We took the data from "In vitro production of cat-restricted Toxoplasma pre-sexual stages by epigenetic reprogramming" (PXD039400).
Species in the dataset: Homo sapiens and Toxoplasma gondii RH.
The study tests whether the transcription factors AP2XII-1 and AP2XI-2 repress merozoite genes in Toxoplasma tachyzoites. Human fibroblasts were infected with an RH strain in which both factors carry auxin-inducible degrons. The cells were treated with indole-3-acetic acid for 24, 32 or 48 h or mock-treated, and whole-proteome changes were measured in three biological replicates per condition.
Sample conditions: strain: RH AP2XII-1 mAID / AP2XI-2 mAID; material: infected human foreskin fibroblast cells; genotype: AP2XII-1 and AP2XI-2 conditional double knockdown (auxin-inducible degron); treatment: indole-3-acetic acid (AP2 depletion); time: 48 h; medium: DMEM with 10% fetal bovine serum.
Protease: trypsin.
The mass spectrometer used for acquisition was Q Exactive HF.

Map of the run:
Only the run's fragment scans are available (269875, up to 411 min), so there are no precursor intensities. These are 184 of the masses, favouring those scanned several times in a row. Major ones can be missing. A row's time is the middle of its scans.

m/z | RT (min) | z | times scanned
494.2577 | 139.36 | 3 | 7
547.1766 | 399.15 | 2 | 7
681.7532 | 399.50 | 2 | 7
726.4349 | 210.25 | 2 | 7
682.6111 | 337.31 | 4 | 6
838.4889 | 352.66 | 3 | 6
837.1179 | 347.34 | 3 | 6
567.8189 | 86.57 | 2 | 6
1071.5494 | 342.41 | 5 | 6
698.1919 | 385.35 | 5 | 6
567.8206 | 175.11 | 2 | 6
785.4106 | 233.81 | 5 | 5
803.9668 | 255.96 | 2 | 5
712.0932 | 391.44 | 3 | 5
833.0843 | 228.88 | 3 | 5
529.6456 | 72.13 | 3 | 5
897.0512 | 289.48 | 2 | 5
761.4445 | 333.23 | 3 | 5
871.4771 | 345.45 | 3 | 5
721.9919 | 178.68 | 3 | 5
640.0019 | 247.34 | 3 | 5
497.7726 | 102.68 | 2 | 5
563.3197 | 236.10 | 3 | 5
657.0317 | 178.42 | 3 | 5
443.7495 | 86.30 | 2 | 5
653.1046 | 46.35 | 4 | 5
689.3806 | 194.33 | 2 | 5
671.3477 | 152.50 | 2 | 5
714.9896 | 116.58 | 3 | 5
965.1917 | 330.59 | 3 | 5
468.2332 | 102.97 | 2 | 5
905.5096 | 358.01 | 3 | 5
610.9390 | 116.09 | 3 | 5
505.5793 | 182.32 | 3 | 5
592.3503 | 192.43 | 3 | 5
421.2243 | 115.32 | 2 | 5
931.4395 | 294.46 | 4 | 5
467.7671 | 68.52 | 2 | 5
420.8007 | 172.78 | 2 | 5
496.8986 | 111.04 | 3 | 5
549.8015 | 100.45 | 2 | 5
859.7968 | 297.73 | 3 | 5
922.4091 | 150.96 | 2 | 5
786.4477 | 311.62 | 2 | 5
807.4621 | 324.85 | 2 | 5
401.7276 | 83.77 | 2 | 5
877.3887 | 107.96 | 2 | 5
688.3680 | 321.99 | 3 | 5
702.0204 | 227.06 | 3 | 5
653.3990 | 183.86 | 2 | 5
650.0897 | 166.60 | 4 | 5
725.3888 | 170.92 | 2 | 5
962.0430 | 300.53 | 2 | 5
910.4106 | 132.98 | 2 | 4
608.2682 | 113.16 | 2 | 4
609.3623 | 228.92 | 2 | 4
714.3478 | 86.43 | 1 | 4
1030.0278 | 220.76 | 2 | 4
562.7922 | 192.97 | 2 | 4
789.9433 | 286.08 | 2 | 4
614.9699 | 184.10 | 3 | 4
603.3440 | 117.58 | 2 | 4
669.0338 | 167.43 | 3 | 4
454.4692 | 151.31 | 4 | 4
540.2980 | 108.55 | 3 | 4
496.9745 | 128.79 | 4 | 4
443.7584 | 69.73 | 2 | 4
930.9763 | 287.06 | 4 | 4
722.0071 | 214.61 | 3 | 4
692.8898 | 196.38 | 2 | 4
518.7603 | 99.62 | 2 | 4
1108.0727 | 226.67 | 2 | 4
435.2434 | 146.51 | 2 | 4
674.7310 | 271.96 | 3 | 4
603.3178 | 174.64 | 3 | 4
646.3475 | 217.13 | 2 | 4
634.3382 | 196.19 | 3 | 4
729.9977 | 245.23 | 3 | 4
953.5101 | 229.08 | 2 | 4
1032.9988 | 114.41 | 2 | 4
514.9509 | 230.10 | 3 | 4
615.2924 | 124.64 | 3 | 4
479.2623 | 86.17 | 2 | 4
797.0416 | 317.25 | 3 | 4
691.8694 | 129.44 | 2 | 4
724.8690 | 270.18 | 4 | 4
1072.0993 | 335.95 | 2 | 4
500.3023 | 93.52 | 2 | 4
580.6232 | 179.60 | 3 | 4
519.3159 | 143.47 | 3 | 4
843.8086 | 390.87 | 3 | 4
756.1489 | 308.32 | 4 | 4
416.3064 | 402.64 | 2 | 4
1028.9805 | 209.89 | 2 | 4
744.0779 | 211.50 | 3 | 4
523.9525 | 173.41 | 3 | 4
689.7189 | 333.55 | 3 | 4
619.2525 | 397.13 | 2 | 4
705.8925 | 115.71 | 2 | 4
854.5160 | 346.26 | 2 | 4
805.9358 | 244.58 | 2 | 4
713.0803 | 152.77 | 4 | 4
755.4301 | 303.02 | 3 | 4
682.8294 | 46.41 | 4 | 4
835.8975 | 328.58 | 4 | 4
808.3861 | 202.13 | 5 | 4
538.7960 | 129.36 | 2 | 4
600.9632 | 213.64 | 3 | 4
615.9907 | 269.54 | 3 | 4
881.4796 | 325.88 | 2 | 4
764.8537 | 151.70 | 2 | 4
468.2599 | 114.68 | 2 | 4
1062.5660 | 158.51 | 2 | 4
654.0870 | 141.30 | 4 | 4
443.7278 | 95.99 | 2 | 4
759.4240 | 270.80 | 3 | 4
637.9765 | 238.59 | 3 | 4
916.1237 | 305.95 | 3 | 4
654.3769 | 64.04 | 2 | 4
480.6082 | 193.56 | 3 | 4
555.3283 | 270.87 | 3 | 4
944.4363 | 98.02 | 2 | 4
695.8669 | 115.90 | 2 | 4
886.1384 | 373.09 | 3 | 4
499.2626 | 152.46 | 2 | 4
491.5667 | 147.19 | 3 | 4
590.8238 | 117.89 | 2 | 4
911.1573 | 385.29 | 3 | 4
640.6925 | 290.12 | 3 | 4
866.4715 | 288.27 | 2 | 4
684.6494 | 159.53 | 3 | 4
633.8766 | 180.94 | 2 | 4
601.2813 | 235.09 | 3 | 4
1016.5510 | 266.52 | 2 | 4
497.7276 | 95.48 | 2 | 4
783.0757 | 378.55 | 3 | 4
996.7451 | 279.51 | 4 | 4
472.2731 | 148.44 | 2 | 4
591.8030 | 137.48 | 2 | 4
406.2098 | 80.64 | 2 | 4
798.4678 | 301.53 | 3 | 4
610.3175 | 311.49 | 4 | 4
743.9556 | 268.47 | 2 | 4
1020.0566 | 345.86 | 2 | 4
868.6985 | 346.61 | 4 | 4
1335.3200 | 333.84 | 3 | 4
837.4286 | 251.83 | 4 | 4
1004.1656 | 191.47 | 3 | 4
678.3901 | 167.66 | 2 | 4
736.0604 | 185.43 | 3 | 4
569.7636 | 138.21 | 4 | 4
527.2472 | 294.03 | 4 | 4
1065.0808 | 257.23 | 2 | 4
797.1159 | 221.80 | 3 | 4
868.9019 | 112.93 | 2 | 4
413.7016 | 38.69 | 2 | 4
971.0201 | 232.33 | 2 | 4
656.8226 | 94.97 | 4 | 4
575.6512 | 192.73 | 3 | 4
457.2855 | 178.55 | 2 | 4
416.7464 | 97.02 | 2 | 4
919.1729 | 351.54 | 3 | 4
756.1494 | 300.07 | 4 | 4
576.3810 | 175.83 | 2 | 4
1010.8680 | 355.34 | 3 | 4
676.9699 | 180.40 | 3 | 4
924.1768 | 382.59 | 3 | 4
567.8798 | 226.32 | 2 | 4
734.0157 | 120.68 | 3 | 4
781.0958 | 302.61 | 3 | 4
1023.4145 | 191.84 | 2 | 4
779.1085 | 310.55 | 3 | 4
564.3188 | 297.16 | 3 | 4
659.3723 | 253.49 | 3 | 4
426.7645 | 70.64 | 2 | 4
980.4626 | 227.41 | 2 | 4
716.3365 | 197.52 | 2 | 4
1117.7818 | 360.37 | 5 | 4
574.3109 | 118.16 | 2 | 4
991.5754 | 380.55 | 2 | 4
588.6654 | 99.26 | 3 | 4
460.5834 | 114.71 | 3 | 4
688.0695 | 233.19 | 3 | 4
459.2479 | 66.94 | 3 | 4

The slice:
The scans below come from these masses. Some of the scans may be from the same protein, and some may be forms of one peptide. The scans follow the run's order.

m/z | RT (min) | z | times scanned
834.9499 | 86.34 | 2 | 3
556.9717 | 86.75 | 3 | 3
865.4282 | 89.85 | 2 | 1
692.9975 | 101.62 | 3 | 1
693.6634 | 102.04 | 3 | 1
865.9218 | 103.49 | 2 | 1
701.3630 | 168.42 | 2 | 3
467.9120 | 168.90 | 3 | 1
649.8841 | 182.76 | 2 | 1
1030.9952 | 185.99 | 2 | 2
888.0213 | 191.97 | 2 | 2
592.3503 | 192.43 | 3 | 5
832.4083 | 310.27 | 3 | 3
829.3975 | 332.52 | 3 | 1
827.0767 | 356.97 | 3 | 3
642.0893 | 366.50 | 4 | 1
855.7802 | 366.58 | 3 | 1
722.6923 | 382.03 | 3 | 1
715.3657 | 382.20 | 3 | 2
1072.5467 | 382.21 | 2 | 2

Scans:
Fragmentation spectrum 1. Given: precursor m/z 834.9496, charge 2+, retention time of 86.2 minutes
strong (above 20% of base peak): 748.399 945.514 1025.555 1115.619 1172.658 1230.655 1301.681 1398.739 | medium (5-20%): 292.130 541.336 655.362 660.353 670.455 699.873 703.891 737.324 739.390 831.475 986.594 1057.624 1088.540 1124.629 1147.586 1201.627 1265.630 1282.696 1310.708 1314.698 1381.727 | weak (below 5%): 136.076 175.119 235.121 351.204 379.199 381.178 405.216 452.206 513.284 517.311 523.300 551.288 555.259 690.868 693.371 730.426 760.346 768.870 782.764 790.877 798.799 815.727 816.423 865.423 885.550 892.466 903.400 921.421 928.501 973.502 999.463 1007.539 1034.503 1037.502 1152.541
Assignments: 175.119 is y1; 381.178 is PPAD internal; 517.311 is y5; 551.288 is PPADGI internal; 690.868 is y14-H2O 2+; 699.873 is y14 2+; 730.426 is y7; 739.390 is y15-H2O 2+; 748.399 is y15 2+; 831.475 is y8; 945.514 is y9; 1034.503 is b11-H2O; 1115.619 is y11; 1230.655 is y12; 1301.681 is y13; 1398.739 is y14
Interpretation: ATPPADGINTNVAASLR picked at isotope +1, probability 0.90
Protein: Uncharacterized protein (BN1205_033860, B9QG77, Toxoplasma gondii)

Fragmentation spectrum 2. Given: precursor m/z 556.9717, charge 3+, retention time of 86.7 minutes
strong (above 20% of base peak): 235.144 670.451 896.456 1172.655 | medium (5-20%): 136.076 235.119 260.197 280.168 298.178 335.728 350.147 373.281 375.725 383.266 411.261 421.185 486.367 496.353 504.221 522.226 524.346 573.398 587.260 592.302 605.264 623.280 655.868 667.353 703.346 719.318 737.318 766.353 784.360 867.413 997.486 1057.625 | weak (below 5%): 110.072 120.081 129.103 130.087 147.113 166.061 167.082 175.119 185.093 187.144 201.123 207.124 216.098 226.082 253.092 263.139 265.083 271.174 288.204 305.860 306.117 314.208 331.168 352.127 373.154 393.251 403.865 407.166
Assignments: 110.072 is imm H; 129.103 is y1-H2O; 130.087 is y1-NH3; 136.076 is imm Y; 147.113 is y1; 167.082 is PS-H2O internal; 185.093 is PS internal; 187.144 is y3 2+; 201.123 is SL internal; 207.124 is PH-CO internal; 216.098 is TN internal; 235.119 is PH internal; 235.144 is a2; 253.092 is HD internal; 260.197 is y2; 263.139 is b2; 280.168 is PSL-H2O internal; 298.178 is PSL internal; 314.208 is SLL internal; 335.728 is y6 2+; 350.147 is PHD internal; 373.281 is y3; 411.261 is PSLL internal; 421.185 is PHDA internal; 486.367 is y4; 524.346 is PSLLL internal; 573.398 is y5; 623.280 is PHDATT internal; 670.451 is y6; 766.353 is b7-H2O; 784.360 is b7; 1057.625 is y10; 1172.655 is y11
Interpretation: YVPHDATTNPSLLLK, probability 0.99
Protein: transaldolase (BN1205_026040, A0A0F7V1Q1, Toxoplasma gondii)

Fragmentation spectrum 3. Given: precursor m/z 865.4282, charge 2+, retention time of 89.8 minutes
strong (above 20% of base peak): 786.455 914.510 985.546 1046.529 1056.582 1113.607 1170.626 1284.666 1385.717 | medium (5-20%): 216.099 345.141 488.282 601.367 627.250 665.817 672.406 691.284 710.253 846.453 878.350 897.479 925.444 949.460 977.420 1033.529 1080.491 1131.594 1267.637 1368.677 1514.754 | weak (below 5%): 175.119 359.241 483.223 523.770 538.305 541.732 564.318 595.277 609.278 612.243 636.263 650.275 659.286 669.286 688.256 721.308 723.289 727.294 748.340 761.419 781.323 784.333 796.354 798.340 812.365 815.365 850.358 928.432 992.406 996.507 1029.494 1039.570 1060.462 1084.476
Assignments: 175.119 is y1; 216.099 is b2; 345.141 is b3; 359.241 is y3; 488.282 is y4; 601.367 is y5; 672.406 is y6; 786.455 is y7; 798.340 is b9-H2O; 897.479 is y8-NH3; 914.510 is y8; 985.546 is y9; 1056.582 is y10; 1113.607 is y11; 1170.626 is y12; 1267.637 is y13-NH3; 1284.666 is y13; 1385.717 is y14; 1514.754 is y15
Interpretation: TNETNGGAAQNALEALR, probability 0.99
Protein: transaldolase (BN1205_026040, A0A0F7V1Q1, Toxoplasma gondii)

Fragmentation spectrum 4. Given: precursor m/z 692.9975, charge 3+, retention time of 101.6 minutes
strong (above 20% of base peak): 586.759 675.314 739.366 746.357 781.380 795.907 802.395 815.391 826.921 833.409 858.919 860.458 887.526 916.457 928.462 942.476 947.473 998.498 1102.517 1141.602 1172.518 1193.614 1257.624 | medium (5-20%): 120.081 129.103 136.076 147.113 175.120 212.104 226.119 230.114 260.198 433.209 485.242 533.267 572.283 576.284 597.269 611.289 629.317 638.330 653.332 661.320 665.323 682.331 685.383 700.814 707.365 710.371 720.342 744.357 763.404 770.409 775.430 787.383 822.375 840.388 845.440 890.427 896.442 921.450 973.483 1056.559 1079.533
Assignments: 129.103 is y1-H2O; 136.076 is imm Y; 147.113 is y1; 212.104 is b3-H2O; 230.114 is b3; 629.317 is y11 2+; 746.357 is y13 2+; 826.921 is y15-CH4SO 2+; 858.919 is y15 2+; 1056.559 is y10-CH4SO; 1193.614 is y11-CH4SO; 1257.624 is y11
Interpretation: AASMPQYAHLM[+15.9949]DEAVEVAK, probability 0.90
Protein: transaldolase (BN1205_026040, A0A0F7V1Q1, Toxoplasma gondii)

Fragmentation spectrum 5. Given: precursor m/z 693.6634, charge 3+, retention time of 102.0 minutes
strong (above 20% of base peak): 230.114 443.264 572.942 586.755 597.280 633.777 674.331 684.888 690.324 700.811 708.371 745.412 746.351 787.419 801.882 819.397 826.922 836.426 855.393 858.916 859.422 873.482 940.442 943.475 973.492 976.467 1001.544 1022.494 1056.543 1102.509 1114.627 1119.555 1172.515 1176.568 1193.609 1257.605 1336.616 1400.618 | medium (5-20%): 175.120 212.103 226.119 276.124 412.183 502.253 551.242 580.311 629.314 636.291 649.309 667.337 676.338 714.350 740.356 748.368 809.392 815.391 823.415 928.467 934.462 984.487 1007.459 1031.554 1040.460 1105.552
Assignments: 212.103 is b3-H2O; 230.114 is b3; 629.314 is y11 2+; 745.412 is y7; 746.351 is y13 2+; 801.882 is y14-NH3 2+; 826.922 is y15-CH4SO 2+; 858.916 is y15 2+; 859.422 is y15 2+ isotope; 943.475 is y9-CH4SO; 1007.459 is y9; 1193.609 is y11-CH4SO; 1257.605 is y11
Interpretation: AASMPQYAHLM[+15.9949]DEAVEVAK picked at isotope +2, probability 0.55
Protein: transaldolase (BN1205_026040, A0A0F7V1Q1, Toxoplasma gondii), if the peptide is right

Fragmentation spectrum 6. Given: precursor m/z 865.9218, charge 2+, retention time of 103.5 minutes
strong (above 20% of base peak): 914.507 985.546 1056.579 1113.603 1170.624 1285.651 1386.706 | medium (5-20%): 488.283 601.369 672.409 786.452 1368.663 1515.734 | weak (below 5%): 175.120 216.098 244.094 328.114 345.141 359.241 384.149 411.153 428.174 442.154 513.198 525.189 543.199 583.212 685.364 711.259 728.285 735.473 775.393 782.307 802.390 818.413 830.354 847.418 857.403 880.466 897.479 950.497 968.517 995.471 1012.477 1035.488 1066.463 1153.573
Compared with scan 3, the neutral mass is about 0.99 Da heavier. Recurring here: that scan's y5, y6, y7, y8, y9, y10, y11 and y12. Shifted by that mass: scan 3's y13 to 1285.651, y14 to 1386.706, y15 to 1515.734.
Assignments: 175.120 is y1; 216.098 is b2; 244.094 is NE internal; 328.114 is b3-NH3; 345.141 is b3; 359.241 is y3; 428.174 is b4-H2O; 488.283 is y4; 601.369 is y5; 672.409 is y6; 728.285 is b8-H2O; 786.452 is y7; 857.403 is precursor-NH3 2+; 897.479 is y8-NH3; 914.507 is y8; 968.517 is y9-NH3; 985.546 is y9; 1056.579 is y10; 1113.603 is y11; 1170.624 is y12; 1285.651 is y13; 1386.706 is y14; 1515.734 is y15
Interpretation: TNETN[+0.9840]GGAAQNALEALR, probability 0.99
Protein: transaldolase (BN1205_026040, A0A0F7V1Q1, Toxoplasma gondii)

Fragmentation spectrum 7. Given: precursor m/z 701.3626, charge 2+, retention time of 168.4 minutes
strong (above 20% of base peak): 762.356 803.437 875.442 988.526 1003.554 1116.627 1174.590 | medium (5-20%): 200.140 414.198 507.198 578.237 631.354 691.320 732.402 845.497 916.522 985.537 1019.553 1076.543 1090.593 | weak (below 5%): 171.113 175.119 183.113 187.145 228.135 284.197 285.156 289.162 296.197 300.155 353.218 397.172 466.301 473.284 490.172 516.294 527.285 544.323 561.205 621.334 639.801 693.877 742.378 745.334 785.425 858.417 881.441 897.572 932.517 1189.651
Assignments: 175.119 is y1; 200.140 is a2; 228.135 is b2; 285.156 is b3; 300.155 is IGE internal; 397.172 is b4-NH3; 414.198 is b4; 490.172 is y4-NH3; 507.198 is y4; 527.285 is b5; 561.205 is y5-NH3; 578.237 is y5; 691.320 is y6; 745.334 is y7-NH3; 762.356 is y7; 858.417 is y8-NH3; 875.442 is y8; 988.526 is y9; 1174.590 is y11
Interpretation: NIGEIIALAGC[+57.0215]DR, probability 0.99
Protein: transaldolase (BN1205_026040, A0A0F7V1Q1, Toxoplasma gondii)
Probably mixed in: AVILSLATSAAIGGR (2+, m/z 700.42): 171.113 is b2; 284.197 is b3; 289.162 is y3; 473.284 is y5; 544.323 is y6; 631.354 is y7; 732.402 is y8; 803.437 is y9; 916.522 is y10; 1003.554 is y11

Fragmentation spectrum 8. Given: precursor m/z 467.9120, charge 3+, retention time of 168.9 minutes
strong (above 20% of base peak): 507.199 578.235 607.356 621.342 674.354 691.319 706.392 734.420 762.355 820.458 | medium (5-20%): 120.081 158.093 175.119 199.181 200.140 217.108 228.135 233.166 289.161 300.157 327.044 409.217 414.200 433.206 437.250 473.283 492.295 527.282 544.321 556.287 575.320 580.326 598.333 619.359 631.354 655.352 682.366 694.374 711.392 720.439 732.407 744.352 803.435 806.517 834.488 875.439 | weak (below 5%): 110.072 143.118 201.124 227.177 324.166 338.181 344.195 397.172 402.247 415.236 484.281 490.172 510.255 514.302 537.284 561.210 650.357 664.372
The same neutral mass as scan 7, at another charge and at about the same time. Recurring here: scan 7's b4, b5, y1, y4, y5, y6, y7 and y8.
Assignments: 158.093 is y1-NH3; 175.119 is y1; 199.181 is II-CO internal; 200.140 is a2; 227.177 is II internal; 228.135 is b2; 300.157 is IGE internal; 397.172 is b4-NH3; 414.200 is b4; 490.172 is y4-NH3; 507.199 is y4; 510.255 is b5-NH3; 527.282 is b5; 561.210 is y5-NH3; 578.235 is y5; 691.319 is y6; 694.374 is b7-NH3; 744.352 is y7-H2O; 762.355 is y7; 875.439 is y8
Interpretation: NIGEIIALAGC[+57.0215]DR, probability 0.99
Protein: transaldolase (BN1205_026040, A0A0F7V1Q1, Toxoplasma gondii)

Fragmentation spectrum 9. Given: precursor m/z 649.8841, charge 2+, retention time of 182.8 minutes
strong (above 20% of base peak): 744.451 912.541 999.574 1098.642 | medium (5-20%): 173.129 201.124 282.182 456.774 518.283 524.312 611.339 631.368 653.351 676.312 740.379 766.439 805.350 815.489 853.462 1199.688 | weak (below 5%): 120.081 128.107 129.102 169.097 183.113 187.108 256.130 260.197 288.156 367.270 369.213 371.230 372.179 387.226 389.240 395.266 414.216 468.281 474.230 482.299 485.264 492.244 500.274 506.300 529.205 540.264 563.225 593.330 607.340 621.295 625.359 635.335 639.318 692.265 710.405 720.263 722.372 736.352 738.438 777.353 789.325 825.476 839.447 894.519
Assignments: 129.102 is y1-H2O; 169.097 is PA internal; 173.129 is a2; 183.113 is b2-H2O; 187.108 is VS internal; 201.124 is b2; 256.130 is SPA internal; 260.197 is y2; 282.182 is b3-H2O; 288.156 is TVS internal; 369.213 is b4-H2O; 371.230 is y3-H2O; 372.179 is LEE internal; 387.226 is b4; 389.240 is y3; 395.266 is PALL internal; 456.774 is y8 2+; 485.264 is LLEE internal; 500.274 is y4-H2O; 518.283 is y4; 524.312 is PALLE internal; 631.368 is y5; 653.351 is PALLEE internal; 744.451 is y6; 815.489 is y7; 912.541 is y8; 999.574 is y9; 1098.642 is y10; 1199.688 is y11
Interpretation: VTVSPALLEELK, probability 0.99
Protein: transaldolase (BN1205_026040, A0A0F7V1Q1, Toxoplasma gondii)

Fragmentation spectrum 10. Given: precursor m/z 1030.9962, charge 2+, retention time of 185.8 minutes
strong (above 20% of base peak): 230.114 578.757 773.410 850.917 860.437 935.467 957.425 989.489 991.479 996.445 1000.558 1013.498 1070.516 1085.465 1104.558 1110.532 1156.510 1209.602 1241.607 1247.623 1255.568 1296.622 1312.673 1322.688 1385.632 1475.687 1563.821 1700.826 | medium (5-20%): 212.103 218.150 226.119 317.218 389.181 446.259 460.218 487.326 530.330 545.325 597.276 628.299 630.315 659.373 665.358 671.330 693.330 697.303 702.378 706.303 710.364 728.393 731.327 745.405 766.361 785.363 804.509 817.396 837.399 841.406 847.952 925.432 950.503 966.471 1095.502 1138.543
Compared with scan 4, the neutral mass is about 15.99 Da lighter. The peaks in common include scan 4's b3. Moved by the same mass, divided by the ion's charge: scan 4's y11 to 1241.607, y15 2+ to 850.917.
Assignments: 212.103 is b3-H2O; 218.150 is y2; 230.114 is b3; 317.218 is y3; 389.181 is PQY internal; 446.259 is y4; 460.218 is PQYA internal; 545.325 is y5; 597.276 is PQYAH internal; 710.364 is PQYAHL internal; 728.393 is y7-NH3; 731.327 is b7-H2O; 745.405 is y7; 850.917 is y15 2+; 860.437 is y8; 957.425 is b9; 991.479 is y9; 1070.516 is b10; 1104.558 is y10; 1241.607 is y11; 1312.673 is y12; 1700.826 is y15
Interpretation: AASMPQYAHLMDEAVEVAK, probability 0.99
Protein: transaldolase (BN1205_026040, A0A0F7V1Q1, Toxoplasma gondii)

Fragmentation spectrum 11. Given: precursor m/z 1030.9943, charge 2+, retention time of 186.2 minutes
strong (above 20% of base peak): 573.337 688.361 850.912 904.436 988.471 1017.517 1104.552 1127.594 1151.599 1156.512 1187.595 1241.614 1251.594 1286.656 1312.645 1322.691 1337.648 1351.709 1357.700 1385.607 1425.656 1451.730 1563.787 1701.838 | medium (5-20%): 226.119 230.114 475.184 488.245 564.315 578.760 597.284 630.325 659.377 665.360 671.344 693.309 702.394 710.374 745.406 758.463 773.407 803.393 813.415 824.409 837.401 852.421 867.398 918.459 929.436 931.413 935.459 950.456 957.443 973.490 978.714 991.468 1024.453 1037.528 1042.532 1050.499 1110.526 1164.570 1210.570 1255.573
The same precursor as scan 10 and at about the same time. The peaks in common include scan 10's b3, y7, y9, y10, y11, y12 and y15 2+.
Assignments: 230.114 is b3; 745.406 is y7; 850.912 is y15 2+; 991.468 is y9; 1104.552 is y10; 1241.614 is y11; 1312.645 is y12
Interpretation: AASMPQYAHLMDEAVEVAK, probability 0.90
Protein: transaldolase (BN1205_026040, A0A0F7V1Q1, Toxoplasma gondii)

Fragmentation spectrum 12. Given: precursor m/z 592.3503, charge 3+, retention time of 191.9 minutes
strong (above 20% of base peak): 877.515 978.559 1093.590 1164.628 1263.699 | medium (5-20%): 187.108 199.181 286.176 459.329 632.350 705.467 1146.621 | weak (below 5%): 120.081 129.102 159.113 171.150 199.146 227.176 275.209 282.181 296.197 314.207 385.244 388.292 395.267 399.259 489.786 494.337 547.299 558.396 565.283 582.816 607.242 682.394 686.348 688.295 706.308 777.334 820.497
Assignments: 120.081 is imm F; 129.102 is y1-H2O; 159.113 is SV-CO internal; 171.150 is VV-CO internal; 187.108 is SV internal; 199.146 is VV internal; 199.181 is a2; 227.176 is b2; 275.209 is y2; 286.176 is SVV internal; 296.197 is b3-H2O; 314.207 is b3; 385.244 is SVVV internal; 388.292 is y3; 395.267 is b4-H2O; 399.259 is LSVV internal; 459.329 is y4; 489.786 is y9 2+; 494.337 is b5-H2O; 547.299 is y10 2+; 558.396 is y5; 582.816 is y11 2+; 632.350 is y12 2+; 705.467 is y6; 820.497 is y7; 877.515 is y8; 978.559 is y9; 1093.590 is y10; 1146.621 is y11-H2O; 1164.628 is y11; 1263.699 is y12
Interpretation: LLSVVVADTGDFVALKK, probability 0.99
Protein: transaldolase (BN1205_026040, A0A0F7V1Q1, Toxoplasma gondii)

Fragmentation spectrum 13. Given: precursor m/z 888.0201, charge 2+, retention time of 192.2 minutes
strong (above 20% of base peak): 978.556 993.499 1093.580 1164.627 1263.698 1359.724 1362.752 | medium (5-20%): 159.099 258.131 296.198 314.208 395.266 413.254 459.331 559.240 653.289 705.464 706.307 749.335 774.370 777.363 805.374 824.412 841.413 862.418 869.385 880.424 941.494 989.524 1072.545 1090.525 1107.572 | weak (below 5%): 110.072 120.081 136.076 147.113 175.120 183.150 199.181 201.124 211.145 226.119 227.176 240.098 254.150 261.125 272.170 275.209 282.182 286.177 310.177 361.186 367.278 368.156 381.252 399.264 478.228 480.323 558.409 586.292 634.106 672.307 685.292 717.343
Same neutral mass as scan 12, at another charge and at about the same time. Shared peaks include scan 12's b3, y2, y4, y6, y9, y10, y11 and y12.
Assignments: 120.081 is imm F; 147.113 is y1; 199.181 is a2; 201.124 is LS internal; 227.176 is b2; 275.209 is y2; 286.177 is SVV internal; 296.198 is b3-H2O; 314.208 is b3; 395.266 is b4-H2O; 399.264 is LSVV internal; 459.331 is y4; 705.464 is y6; 978.556 is y9; 1093.580 is y10; 1164.627 is y11; 1263.698 is y12; 1362.752 is y13
Interpretation: LLSVVVADTGDFVALKK, probability 0.99
Protein: transaldolase (BN1205_026040, A0A0F7V1Q1, Toxoplasma gondii)

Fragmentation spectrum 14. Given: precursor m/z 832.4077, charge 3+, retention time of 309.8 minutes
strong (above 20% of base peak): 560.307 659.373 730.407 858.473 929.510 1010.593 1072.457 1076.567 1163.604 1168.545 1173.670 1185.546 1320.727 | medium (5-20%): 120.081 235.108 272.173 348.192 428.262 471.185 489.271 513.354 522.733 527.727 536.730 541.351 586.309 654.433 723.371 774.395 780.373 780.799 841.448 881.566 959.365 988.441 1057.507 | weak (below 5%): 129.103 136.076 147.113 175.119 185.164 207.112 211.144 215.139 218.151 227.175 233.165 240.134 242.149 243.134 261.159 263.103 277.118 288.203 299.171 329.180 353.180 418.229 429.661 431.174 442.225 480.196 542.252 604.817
Assignments: 120.081 is imm F; 129.103 is y1-H2O; 147.113 is y1; 207.112 is FS-CO internal; 215.139 is TL internal; 218.151 is y2; 227.175 is LL internal; 233.165 is LF-CO internal; 235.108 is FS internal; 242.149 is AVA internal; 261.159 is LF internal; 299.171 is QAV internal; 329.180 is y3-H2O; 348.192 is LFS internal; 418.229 is y4; 429.661 is b7 2+; 471.185 is b8-H2O 2+; 480.196 is b8 2+; 489.271 is y5; 527.727 is b9-H2O 2+; 536.730 is b9 2+; 560.307 is y6; 659.373 is y7; 730.407 is y8; 841.448 is y9-NH3; 858.473 is y9; 929.510 is y10; 959.365 is b8; 1072.457 is b9; 1076.567 is y11; 1163.604 is y12; 1185.546 is b10
Interpretation: EGIHC[+57.0215]NM[+15.9949]TLLFSFAQAVAAAEAK, probability 0.99
Protein: transaldolase (BN1205_026040, A0A0F7V1Q1, Toxoplasma gondii)

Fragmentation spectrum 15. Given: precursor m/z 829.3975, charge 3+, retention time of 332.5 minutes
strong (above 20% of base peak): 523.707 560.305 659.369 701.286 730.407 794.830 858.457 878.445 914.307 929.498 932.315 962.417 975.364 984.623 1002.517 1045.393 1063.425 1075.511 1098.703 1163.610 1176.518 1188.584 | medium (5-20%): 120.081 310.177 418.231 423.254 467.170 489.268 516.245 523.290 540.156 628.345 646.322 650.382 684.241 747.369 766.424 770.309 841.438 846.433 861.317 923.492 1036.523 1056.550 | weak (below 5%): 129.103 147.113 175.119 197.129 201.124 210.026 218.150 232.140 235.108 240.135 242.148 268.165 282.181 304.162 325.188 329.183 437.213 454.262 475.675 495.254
Relative to scan 14, this peptide measures about 9.03 Da lighter. The peaks in common include scan 14's y4, y5, y6, y7, y8, y9, y10 and y12. Shifted by that mass, divided by the ion's charge: that scan's b8 2+ to 475.675, b9 to 1063.425, b10 to 1176.518.
Assignments: 120.081 is imm F; 129.103 is y1-H2O; 147.113 is y1; 201.124 is y2-NH3; 218.150 is y2; 242.148 is AVA internal; 329.183 is y3-H2O; 418.231 is y4; 437.213 is b4; 475.675 is b8 2+; 489.268 is y5; 523.707 is b9-NH3 2+; 560.305 is y6; 659.369 is y7; 684.241 is b6-H2O; 730.407 is y8; 841.438 is y9-NH3; 858.457 is y9; 929.498 is y10; 932.315 is b8-H2O; 1045.393 is b9-H2O; 1063.425 is b9; 1163.610 is y12; 1176.518 is b10
Interpretation: EGIHC[+47.9847]NM[+15.9949]TLLFSFAQAVAAAEAK, probability 0.85
Protein: transaldolase (BN1205_026040, A0A0F7V1Q1, Toxoplasma gondii)

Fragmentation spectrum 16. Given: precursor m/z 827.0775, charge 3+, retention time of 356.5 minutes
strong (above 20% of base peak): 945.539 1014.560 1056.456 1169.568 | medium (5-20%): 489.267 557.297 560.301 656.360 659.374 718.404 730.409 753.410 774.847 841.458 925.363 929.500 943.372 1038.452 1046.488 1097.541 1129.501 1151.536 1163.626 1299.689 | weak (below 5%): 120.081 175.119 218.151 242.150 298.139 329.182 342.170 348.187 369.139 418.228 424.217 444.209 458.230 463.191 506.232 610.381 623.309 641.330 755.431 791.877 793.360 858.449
Compared with scan 14, this peptide measures about 15.99 Da lighter. Shared peaks include scan 14's y2, y4, y5, y6, y7, y8 and y10. Moved by the same mass: that scan's b8 to 943.372, b9 to 1056.456.
Assignments: 120.081 is imm F; 218.151 is y2; 242.150 is AVA internal; 329.182 is y3-H2O; 418.228 is y4; 463.191 is b8-H2O 2+; 489.267 is y5; 560.301 is y6; 659.374 is y7; 730.409 is y8; 925.363 is b8-H2O; 929.500 is y10; 943.372 is b8; 1038.452 is b9-H2O; 1056.456 is b9; 1151.536 is b10-H2O
Interpretation: EGIHC[+57.0215]NMTLLFSFAQAVAAAEAK, probability 0.90
Protein: transaldolase (BN1205_026040, A0A0F7V1Q1, Toxoplasma gondii)

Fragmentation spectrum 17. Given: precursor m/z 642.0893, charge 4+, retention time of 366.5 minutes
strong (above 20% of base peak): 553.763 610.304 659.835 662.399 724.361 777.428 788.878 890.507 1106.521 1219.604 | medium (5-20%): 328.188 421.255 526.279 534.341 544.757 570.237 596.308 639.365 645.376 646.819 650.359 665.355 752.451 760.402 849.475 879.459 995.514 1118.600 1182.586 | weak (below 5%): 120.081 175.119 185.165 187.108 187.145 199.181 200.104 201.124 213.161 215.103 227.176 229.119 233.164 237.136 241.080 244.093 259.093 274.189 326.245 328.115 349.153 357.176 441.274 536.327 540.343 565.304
Assignments: 120.081 is imm F; 175.119 is y1; 185.165 is LV-CO internal; 201.124 is VE-CO internal; 213.161 is LV internal; 229.119 is VE internal; 237.136 is b2; 241.080 is EE-H2O internal; 244.093 is DQ internal; 259.093 is EE internal; 274.189 is y2; 328.115 is PDD internal; 328.188 is VID internal; 357.176 is IDQ internal; 421.255 is y3; 534.341 is y4; 544.757 is b10-H2O 2+; 553.763 is b10 2+; 610.304 is b11 2+; 645.376 is y5-NH3; 650.359 is b6; 659.835 is b12 2+; 662.399 is y5; 665.355 is y11-NH3 2+; 724.361 is b13 2+; 760.402 is y6-NH3; 777.428 is y6; 788.878 is b14 2+; 890.507 is y7; 1106.521 is b10; 1219.604 is b11
Interpretation: VHGKVEPDDELVEEVIDQLFVR, probability 0.99
Protein: transaldolase (BN1205_026040, A0A0F7V1Q1, Toxoplasma gondii)

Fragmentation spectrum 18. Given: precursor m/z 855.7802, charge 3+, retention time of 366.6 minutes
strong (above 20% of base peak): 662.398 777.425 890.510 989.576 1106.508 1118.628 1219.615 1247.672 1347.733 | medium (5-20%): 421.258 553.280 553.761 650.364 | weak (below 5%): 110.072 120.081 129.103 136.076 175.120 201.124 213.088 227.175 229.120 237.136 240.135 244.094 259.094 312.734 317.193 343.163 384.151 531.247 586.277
The same neutral mass as scan 17, at another charge and at about the same time. The peaks in common include that scan's b10, b10 2+, b11, y1, y3, y5, y6 and y7.
Assignments: 110.072 is imm H; 120.081 is imm F; 175.120 is y1; 201.124 is VE-CO internal; 213.088 is PD internal; 229.120 is VE internal; 237.136 is b2; 244.094 is DQ internal; 259.094 is EE internal; 421.258 is y3; 553.761 is b10 2+; 650.364 is b6; 662.398 is y5; 777.425 is y6; 890.510 is y7; 989.576 is y8; 1106.508 is b10; 1118.628 is y9; 1219.615 is b11; 1247.672 is y10
Interpretation: VHGKVEPDDELVEEVIDQLFVR, probability 0.99
Protein: transaldolase (BN1205_026040, A0A0F7V1Q1, Toxoplasma gondii)

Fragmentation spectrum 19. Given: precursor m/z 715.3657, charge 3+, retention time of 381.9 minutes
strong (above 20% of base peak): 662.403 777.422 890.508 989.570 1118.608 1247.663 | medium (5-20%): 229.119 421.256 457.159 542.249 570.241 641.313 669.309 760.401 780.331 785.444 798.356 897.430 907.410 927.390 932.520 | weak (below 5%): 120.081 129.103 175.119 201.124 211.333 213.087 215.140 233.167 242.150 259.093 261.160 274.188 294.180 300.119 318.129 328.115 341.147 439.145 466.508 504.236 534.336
Compared with scan 18, the neutral mass is about 421.24 Da lighter. Recurring here: that scan's y1, y3, y5, y6, y7, y8, y9 and y10. Moved by the same mass: scan 18's b6 to 229.119 (b2 here), b11 to 798.356 (b7 here).
Assignments: 120.081 is imm F; 175.119 is y1; 201.124 is a2; 213.087 is PD internal; 229.119 is b2; 233.167 is LF-CO internal; 242.150 is QL internal; 259.093 is EE internal; 261.160 is LF internal; 274.188 is y2; 328.115 is PDD internal; 421.256 is y3; 457.159 is EPDD internal; 534.336 is y4; 570.241 is PDDEL internal; 662.403 is y5; 669.309 is PDDELV internal; 760.401 is y6-NH3; 777.422 is y6; 780.331 is b7-H2O; 798.356 is b7; 890.508 is y7; 897.430 is b8; 989.570 is y8; 1118.608 is y9; 1247.663 is y10
Interpretation: VEPDDELVEEVIDQLFVR, probability 0.99
Protein: transaldolase (BN1205_026040, A0A0F7V1Q1, Toxoplasma gondii)

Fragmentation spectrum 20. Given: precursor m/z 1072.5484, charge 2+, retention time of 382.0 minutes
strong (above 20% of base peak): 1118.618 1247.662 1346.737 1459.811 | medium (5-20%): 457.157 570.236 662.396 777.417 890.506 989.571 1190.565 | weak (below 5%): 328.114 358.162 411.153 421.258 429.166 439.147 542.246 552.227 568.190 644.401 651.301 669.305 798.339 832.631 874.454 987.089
Same neutral mass as scan 19, at another charge and at about the same time. The peaks in common include scan 19's b7, y3, y5, y6, y7, y8, y9 and y10.
Assignments: 328.114 is PDD internal; 358.162 is DEL internal; 421.258 is y3; 457.157 is EPDD internal; 570.236 is PDDEL internal; 662.396 is y5; 669.305 is PDDELV internal; 777.417 is y6; 798.339 is b7; 890.506 is y7; 989.571 is y8; 1118.618 is y9; 1247.662 is y10; 1346.737 is y11; 1459.811 is y12
Interpretation: VEPDDELVEEVIDQLFVR, probability 0.98
Protein: transaldolase (BN1205_026040, A0A0F7V1Q1, Toxoplasma gondii)

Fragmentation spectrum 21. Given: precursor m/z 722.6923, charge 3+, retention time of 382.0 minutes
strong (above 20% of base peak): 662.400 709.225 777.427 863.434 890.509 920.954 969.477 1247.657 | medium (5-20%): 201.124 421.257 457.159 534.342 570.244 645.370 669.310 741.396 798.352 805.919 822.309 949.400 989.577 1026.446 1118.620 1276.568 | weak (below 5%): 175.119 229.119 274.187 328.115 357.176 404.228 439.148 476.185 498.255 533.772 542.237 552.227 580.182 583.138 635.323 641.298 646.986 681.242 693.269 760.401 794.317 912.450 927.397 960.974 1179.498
Against scan 20, this peptide measures about 21.97 Da heavier. The peaks in common include scan 20's b7, y3, y5, y6, y7, y8 and y9.
Assignments: 175.119 is y1; 201.124 is a2; 229.119 is b2; 274.187 is y2; 328.115 is PDD internal; 357.176 is IDQ internal; 404.228 is y3-NH3; 421.257 is y3; 457.159 is EPDD internal; 534.342 is y4; 570.244 is PDDEL internal; 635.323 is y10 2+; 645.370 is y5-NH3; 662.400 is y5; 669.310 is PDDELV internal; 741.396 is y12 2+; 760.401 is y6-NH3; 777.427 is y6; 798.352 is b7; 805.919 is y13 2+; 863.434 is y14 2+; 890.509 is y7; 912.450 is y15-NH3 2+; 920.954 is y15 2+; 960.974 is y16-NH3 2+; 969.477 is y16 2+; 989.577 is y8; 1118.620 is y9; 1276.568 is b11
Interpretation: VEPDDELVEEVIDQLFVR plus a sodium ion in place of a proton (+21.982 Da), site not determined, probability 0.90
Protein: transaldolase (BN1205_026040, A0A0F7V1Q1, Toxoplasma gondii)

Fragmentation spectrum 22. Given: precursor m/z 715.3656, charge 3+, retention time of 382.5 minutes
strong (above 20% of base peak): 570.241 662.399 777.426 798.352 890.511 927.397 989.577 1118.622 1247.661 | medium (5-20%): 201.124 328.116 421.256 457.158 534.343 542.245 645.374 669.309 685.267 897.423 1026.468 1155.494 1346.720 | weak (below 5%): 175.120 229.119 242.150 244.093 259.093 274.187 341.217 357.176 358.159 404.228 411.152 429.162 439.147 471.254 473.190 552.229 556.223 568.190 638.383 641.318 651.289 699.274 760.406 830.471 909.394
The same precursor as scan 19. Recurring here: scan 19's y3, y4, y5, y6, y7, y8, y9 and y10.
Assignments: 175.120 is y1; 201.124 is a2; 229.119 is b2; 242.150 is QL internal; 244.093 is DQ internal; 259.093 is EE internal; 274.187 is y2; 328.116 is PDD internal; 357.176 is IDQ internal; 358.159 is DEL internal; 404.228 is y3-NH3; 421.256 is y3; 457.158 is EPDD internal; 473.190 is DDEL internal; 534.343 is y4; 556.223 is b5; 570.241 is PDDEL internal; 645.374 is y5-NH3; 662.399 is y5; 669.309 is PDDELV internal; 685.267 is b6; 760.406 is y6-NH3; 777.426 is y6; 798.352 is b7; 890.511 is y7; 897.423 is b8; 989.577 is y8; 1026.468 is b9; 1118.622 is y9; 1155.494 is b10; 1247.661 is y10; 1346.720 is y11
Interpretation: VEPDDELVEEVIDQLFVR, probability 0.99
Protein: transaldolase (BN1205_026040, A0A0F7V1Q1, Toxoplasma gondii)

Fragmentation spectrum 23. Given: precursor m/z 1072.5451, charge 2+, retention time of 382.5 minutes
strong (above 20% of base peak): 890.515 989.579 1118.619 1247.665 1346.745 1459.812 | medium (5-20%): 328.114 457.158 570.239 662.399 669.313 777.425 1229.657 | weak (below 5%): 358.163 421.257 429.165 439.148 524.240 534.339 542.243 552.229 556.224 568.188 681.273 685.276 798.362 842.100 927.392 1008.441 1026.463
Same neutral mass as scan 19, at another charge. Recurring here: that scan's y3, y4, y5, y6, y7, y8, y9 and y10.
Assignments: 328.114 is PDD internal; 358.163 is DEL internal; 421.257 is y3; 457.158 is EPDD internal; 534.339 is y4; 556.224 is b5; 570.239 is PDDEL internal; 662.399 is y5; 669.313 is PDDELV internal; 685.276 is b6; 777.425 is y6; 798.362 is b7; 890.515 is y7; 989.579 is y8; 1008.441 is b9-H2O; 1026.463 is b9; 1118.619 is y9; 1229.657 is y10-H2O; 1247.665 is y10; 1346.745 is y11; 1459.812 is y12
Interpretation: VEPDDELVEEVIDQLFVR, probability 0.99
Protein: transaldolase (BN1205_026040, A0A0F7V1Q1, Toxoplasma gondii)

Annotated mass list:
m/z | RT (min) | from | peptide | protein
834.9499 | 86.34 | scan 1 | ATPPADGINTNVAASLR picked at isotope +1 | Uncharacterized protein (B9QG77)
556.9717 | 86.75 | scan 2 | YVPHDATTNPSLLLK | transaldolase (A0A0F7V1Q1)
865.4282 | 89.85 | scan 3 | TNETNGGAAQNALEALR | transaldolase (A0A0F7V1Q1)
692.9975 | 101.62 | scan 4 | AASMPQYAHLM[+15.9949]DEAVEVAK | transaldolase (A0A0F7V1Q1)
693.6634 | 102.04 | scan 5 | AASMPQYAHLM[+15.9949]DEAVEVAK picked at isotope +2 (uncertain) | transaldolase (A0A0F7V1Q1), if the peptide is right
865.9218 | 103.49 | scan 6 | TNETN[+0.9840]GGAAQNALEALR | transaldolase (A0A0F7V1Q1)
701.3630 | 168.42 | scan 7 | NIGEIIALAGC[+57.0215]DR | transaldolase (A0A0F7V1Q1)
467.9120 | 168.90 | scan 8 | NIGEIIALAGC[+57.0215]DR | transaldolase (A0A0F7V1Q1)
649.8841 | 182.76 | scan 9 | VTVSPALLEELK | transaldolase (A0A0F7V1Q1)
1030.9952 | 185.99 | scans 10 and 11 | AASMPQYAHLMDEAVEVAK | transaldolase (A0A0F7V1Q1)
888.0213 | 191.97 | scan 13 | LLSVVVADTGDFVALKK | transaldolase (A0A0F7V1Q1)
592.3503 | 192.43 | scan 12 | LLSVVVADTGDFVALKK | transaldolase (A0A0F7V1Q1)
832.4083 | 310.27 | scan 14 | EGIHC[+57.0215]NM[+15.9949]TLLFSFAQAVAAAEAK | transaldolase (A0A0F7V1Q1)
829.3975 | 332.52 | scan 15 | EGIHC[+47.9847]NM[+15.9949]TLLFSFAQAVAAAEAK | transaldolase (A0A0F7V1Q1)
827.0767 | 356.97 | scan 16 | EGIHC[+57.0215]NMTLLFSFAQAVAAAEAK | transaldolase (A0A0F7V1Q1)
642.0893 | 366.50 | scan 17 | VHGKVEPDDELVEEVIDQLFVR | transaldolase (A0A0F7V1Q1)
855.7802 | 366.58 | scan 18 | VHGKVEPDDELVEEVIDQLFVR | transaldolase (A0A0F7V1Q1)
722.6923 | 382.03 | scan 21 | VEPDDELVEEVIDQLFVR plus a sodium ion in place of a proton (+21.982 Da), site not determined | transaldolase (A0A0F7V1Q1)
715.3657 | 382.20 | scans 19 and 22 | VEPDDELVEEVIDQLFVR | transaldolase (A0A0F7V1Q1)
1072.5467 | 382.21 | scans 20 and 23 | VEPDDELVEEVIDQLFVR | transaldolase (A0A0F7V1Q1)

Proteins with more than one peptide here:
- Scans 2, 3, 4, 6, 7, 8, 9, 10, 11, 12, 13, 14, 15, 16, 17, 18, 19, 20, 21, 22 and 23: 9 peptides of transaldolase (BN1205_026040, A0A0F7V1Q1, Toxoplasma gondii). These scans cover residues 25-92, 94-115, 184-206 and 266-290 of its 364 residues. Scan 5 may belong here too.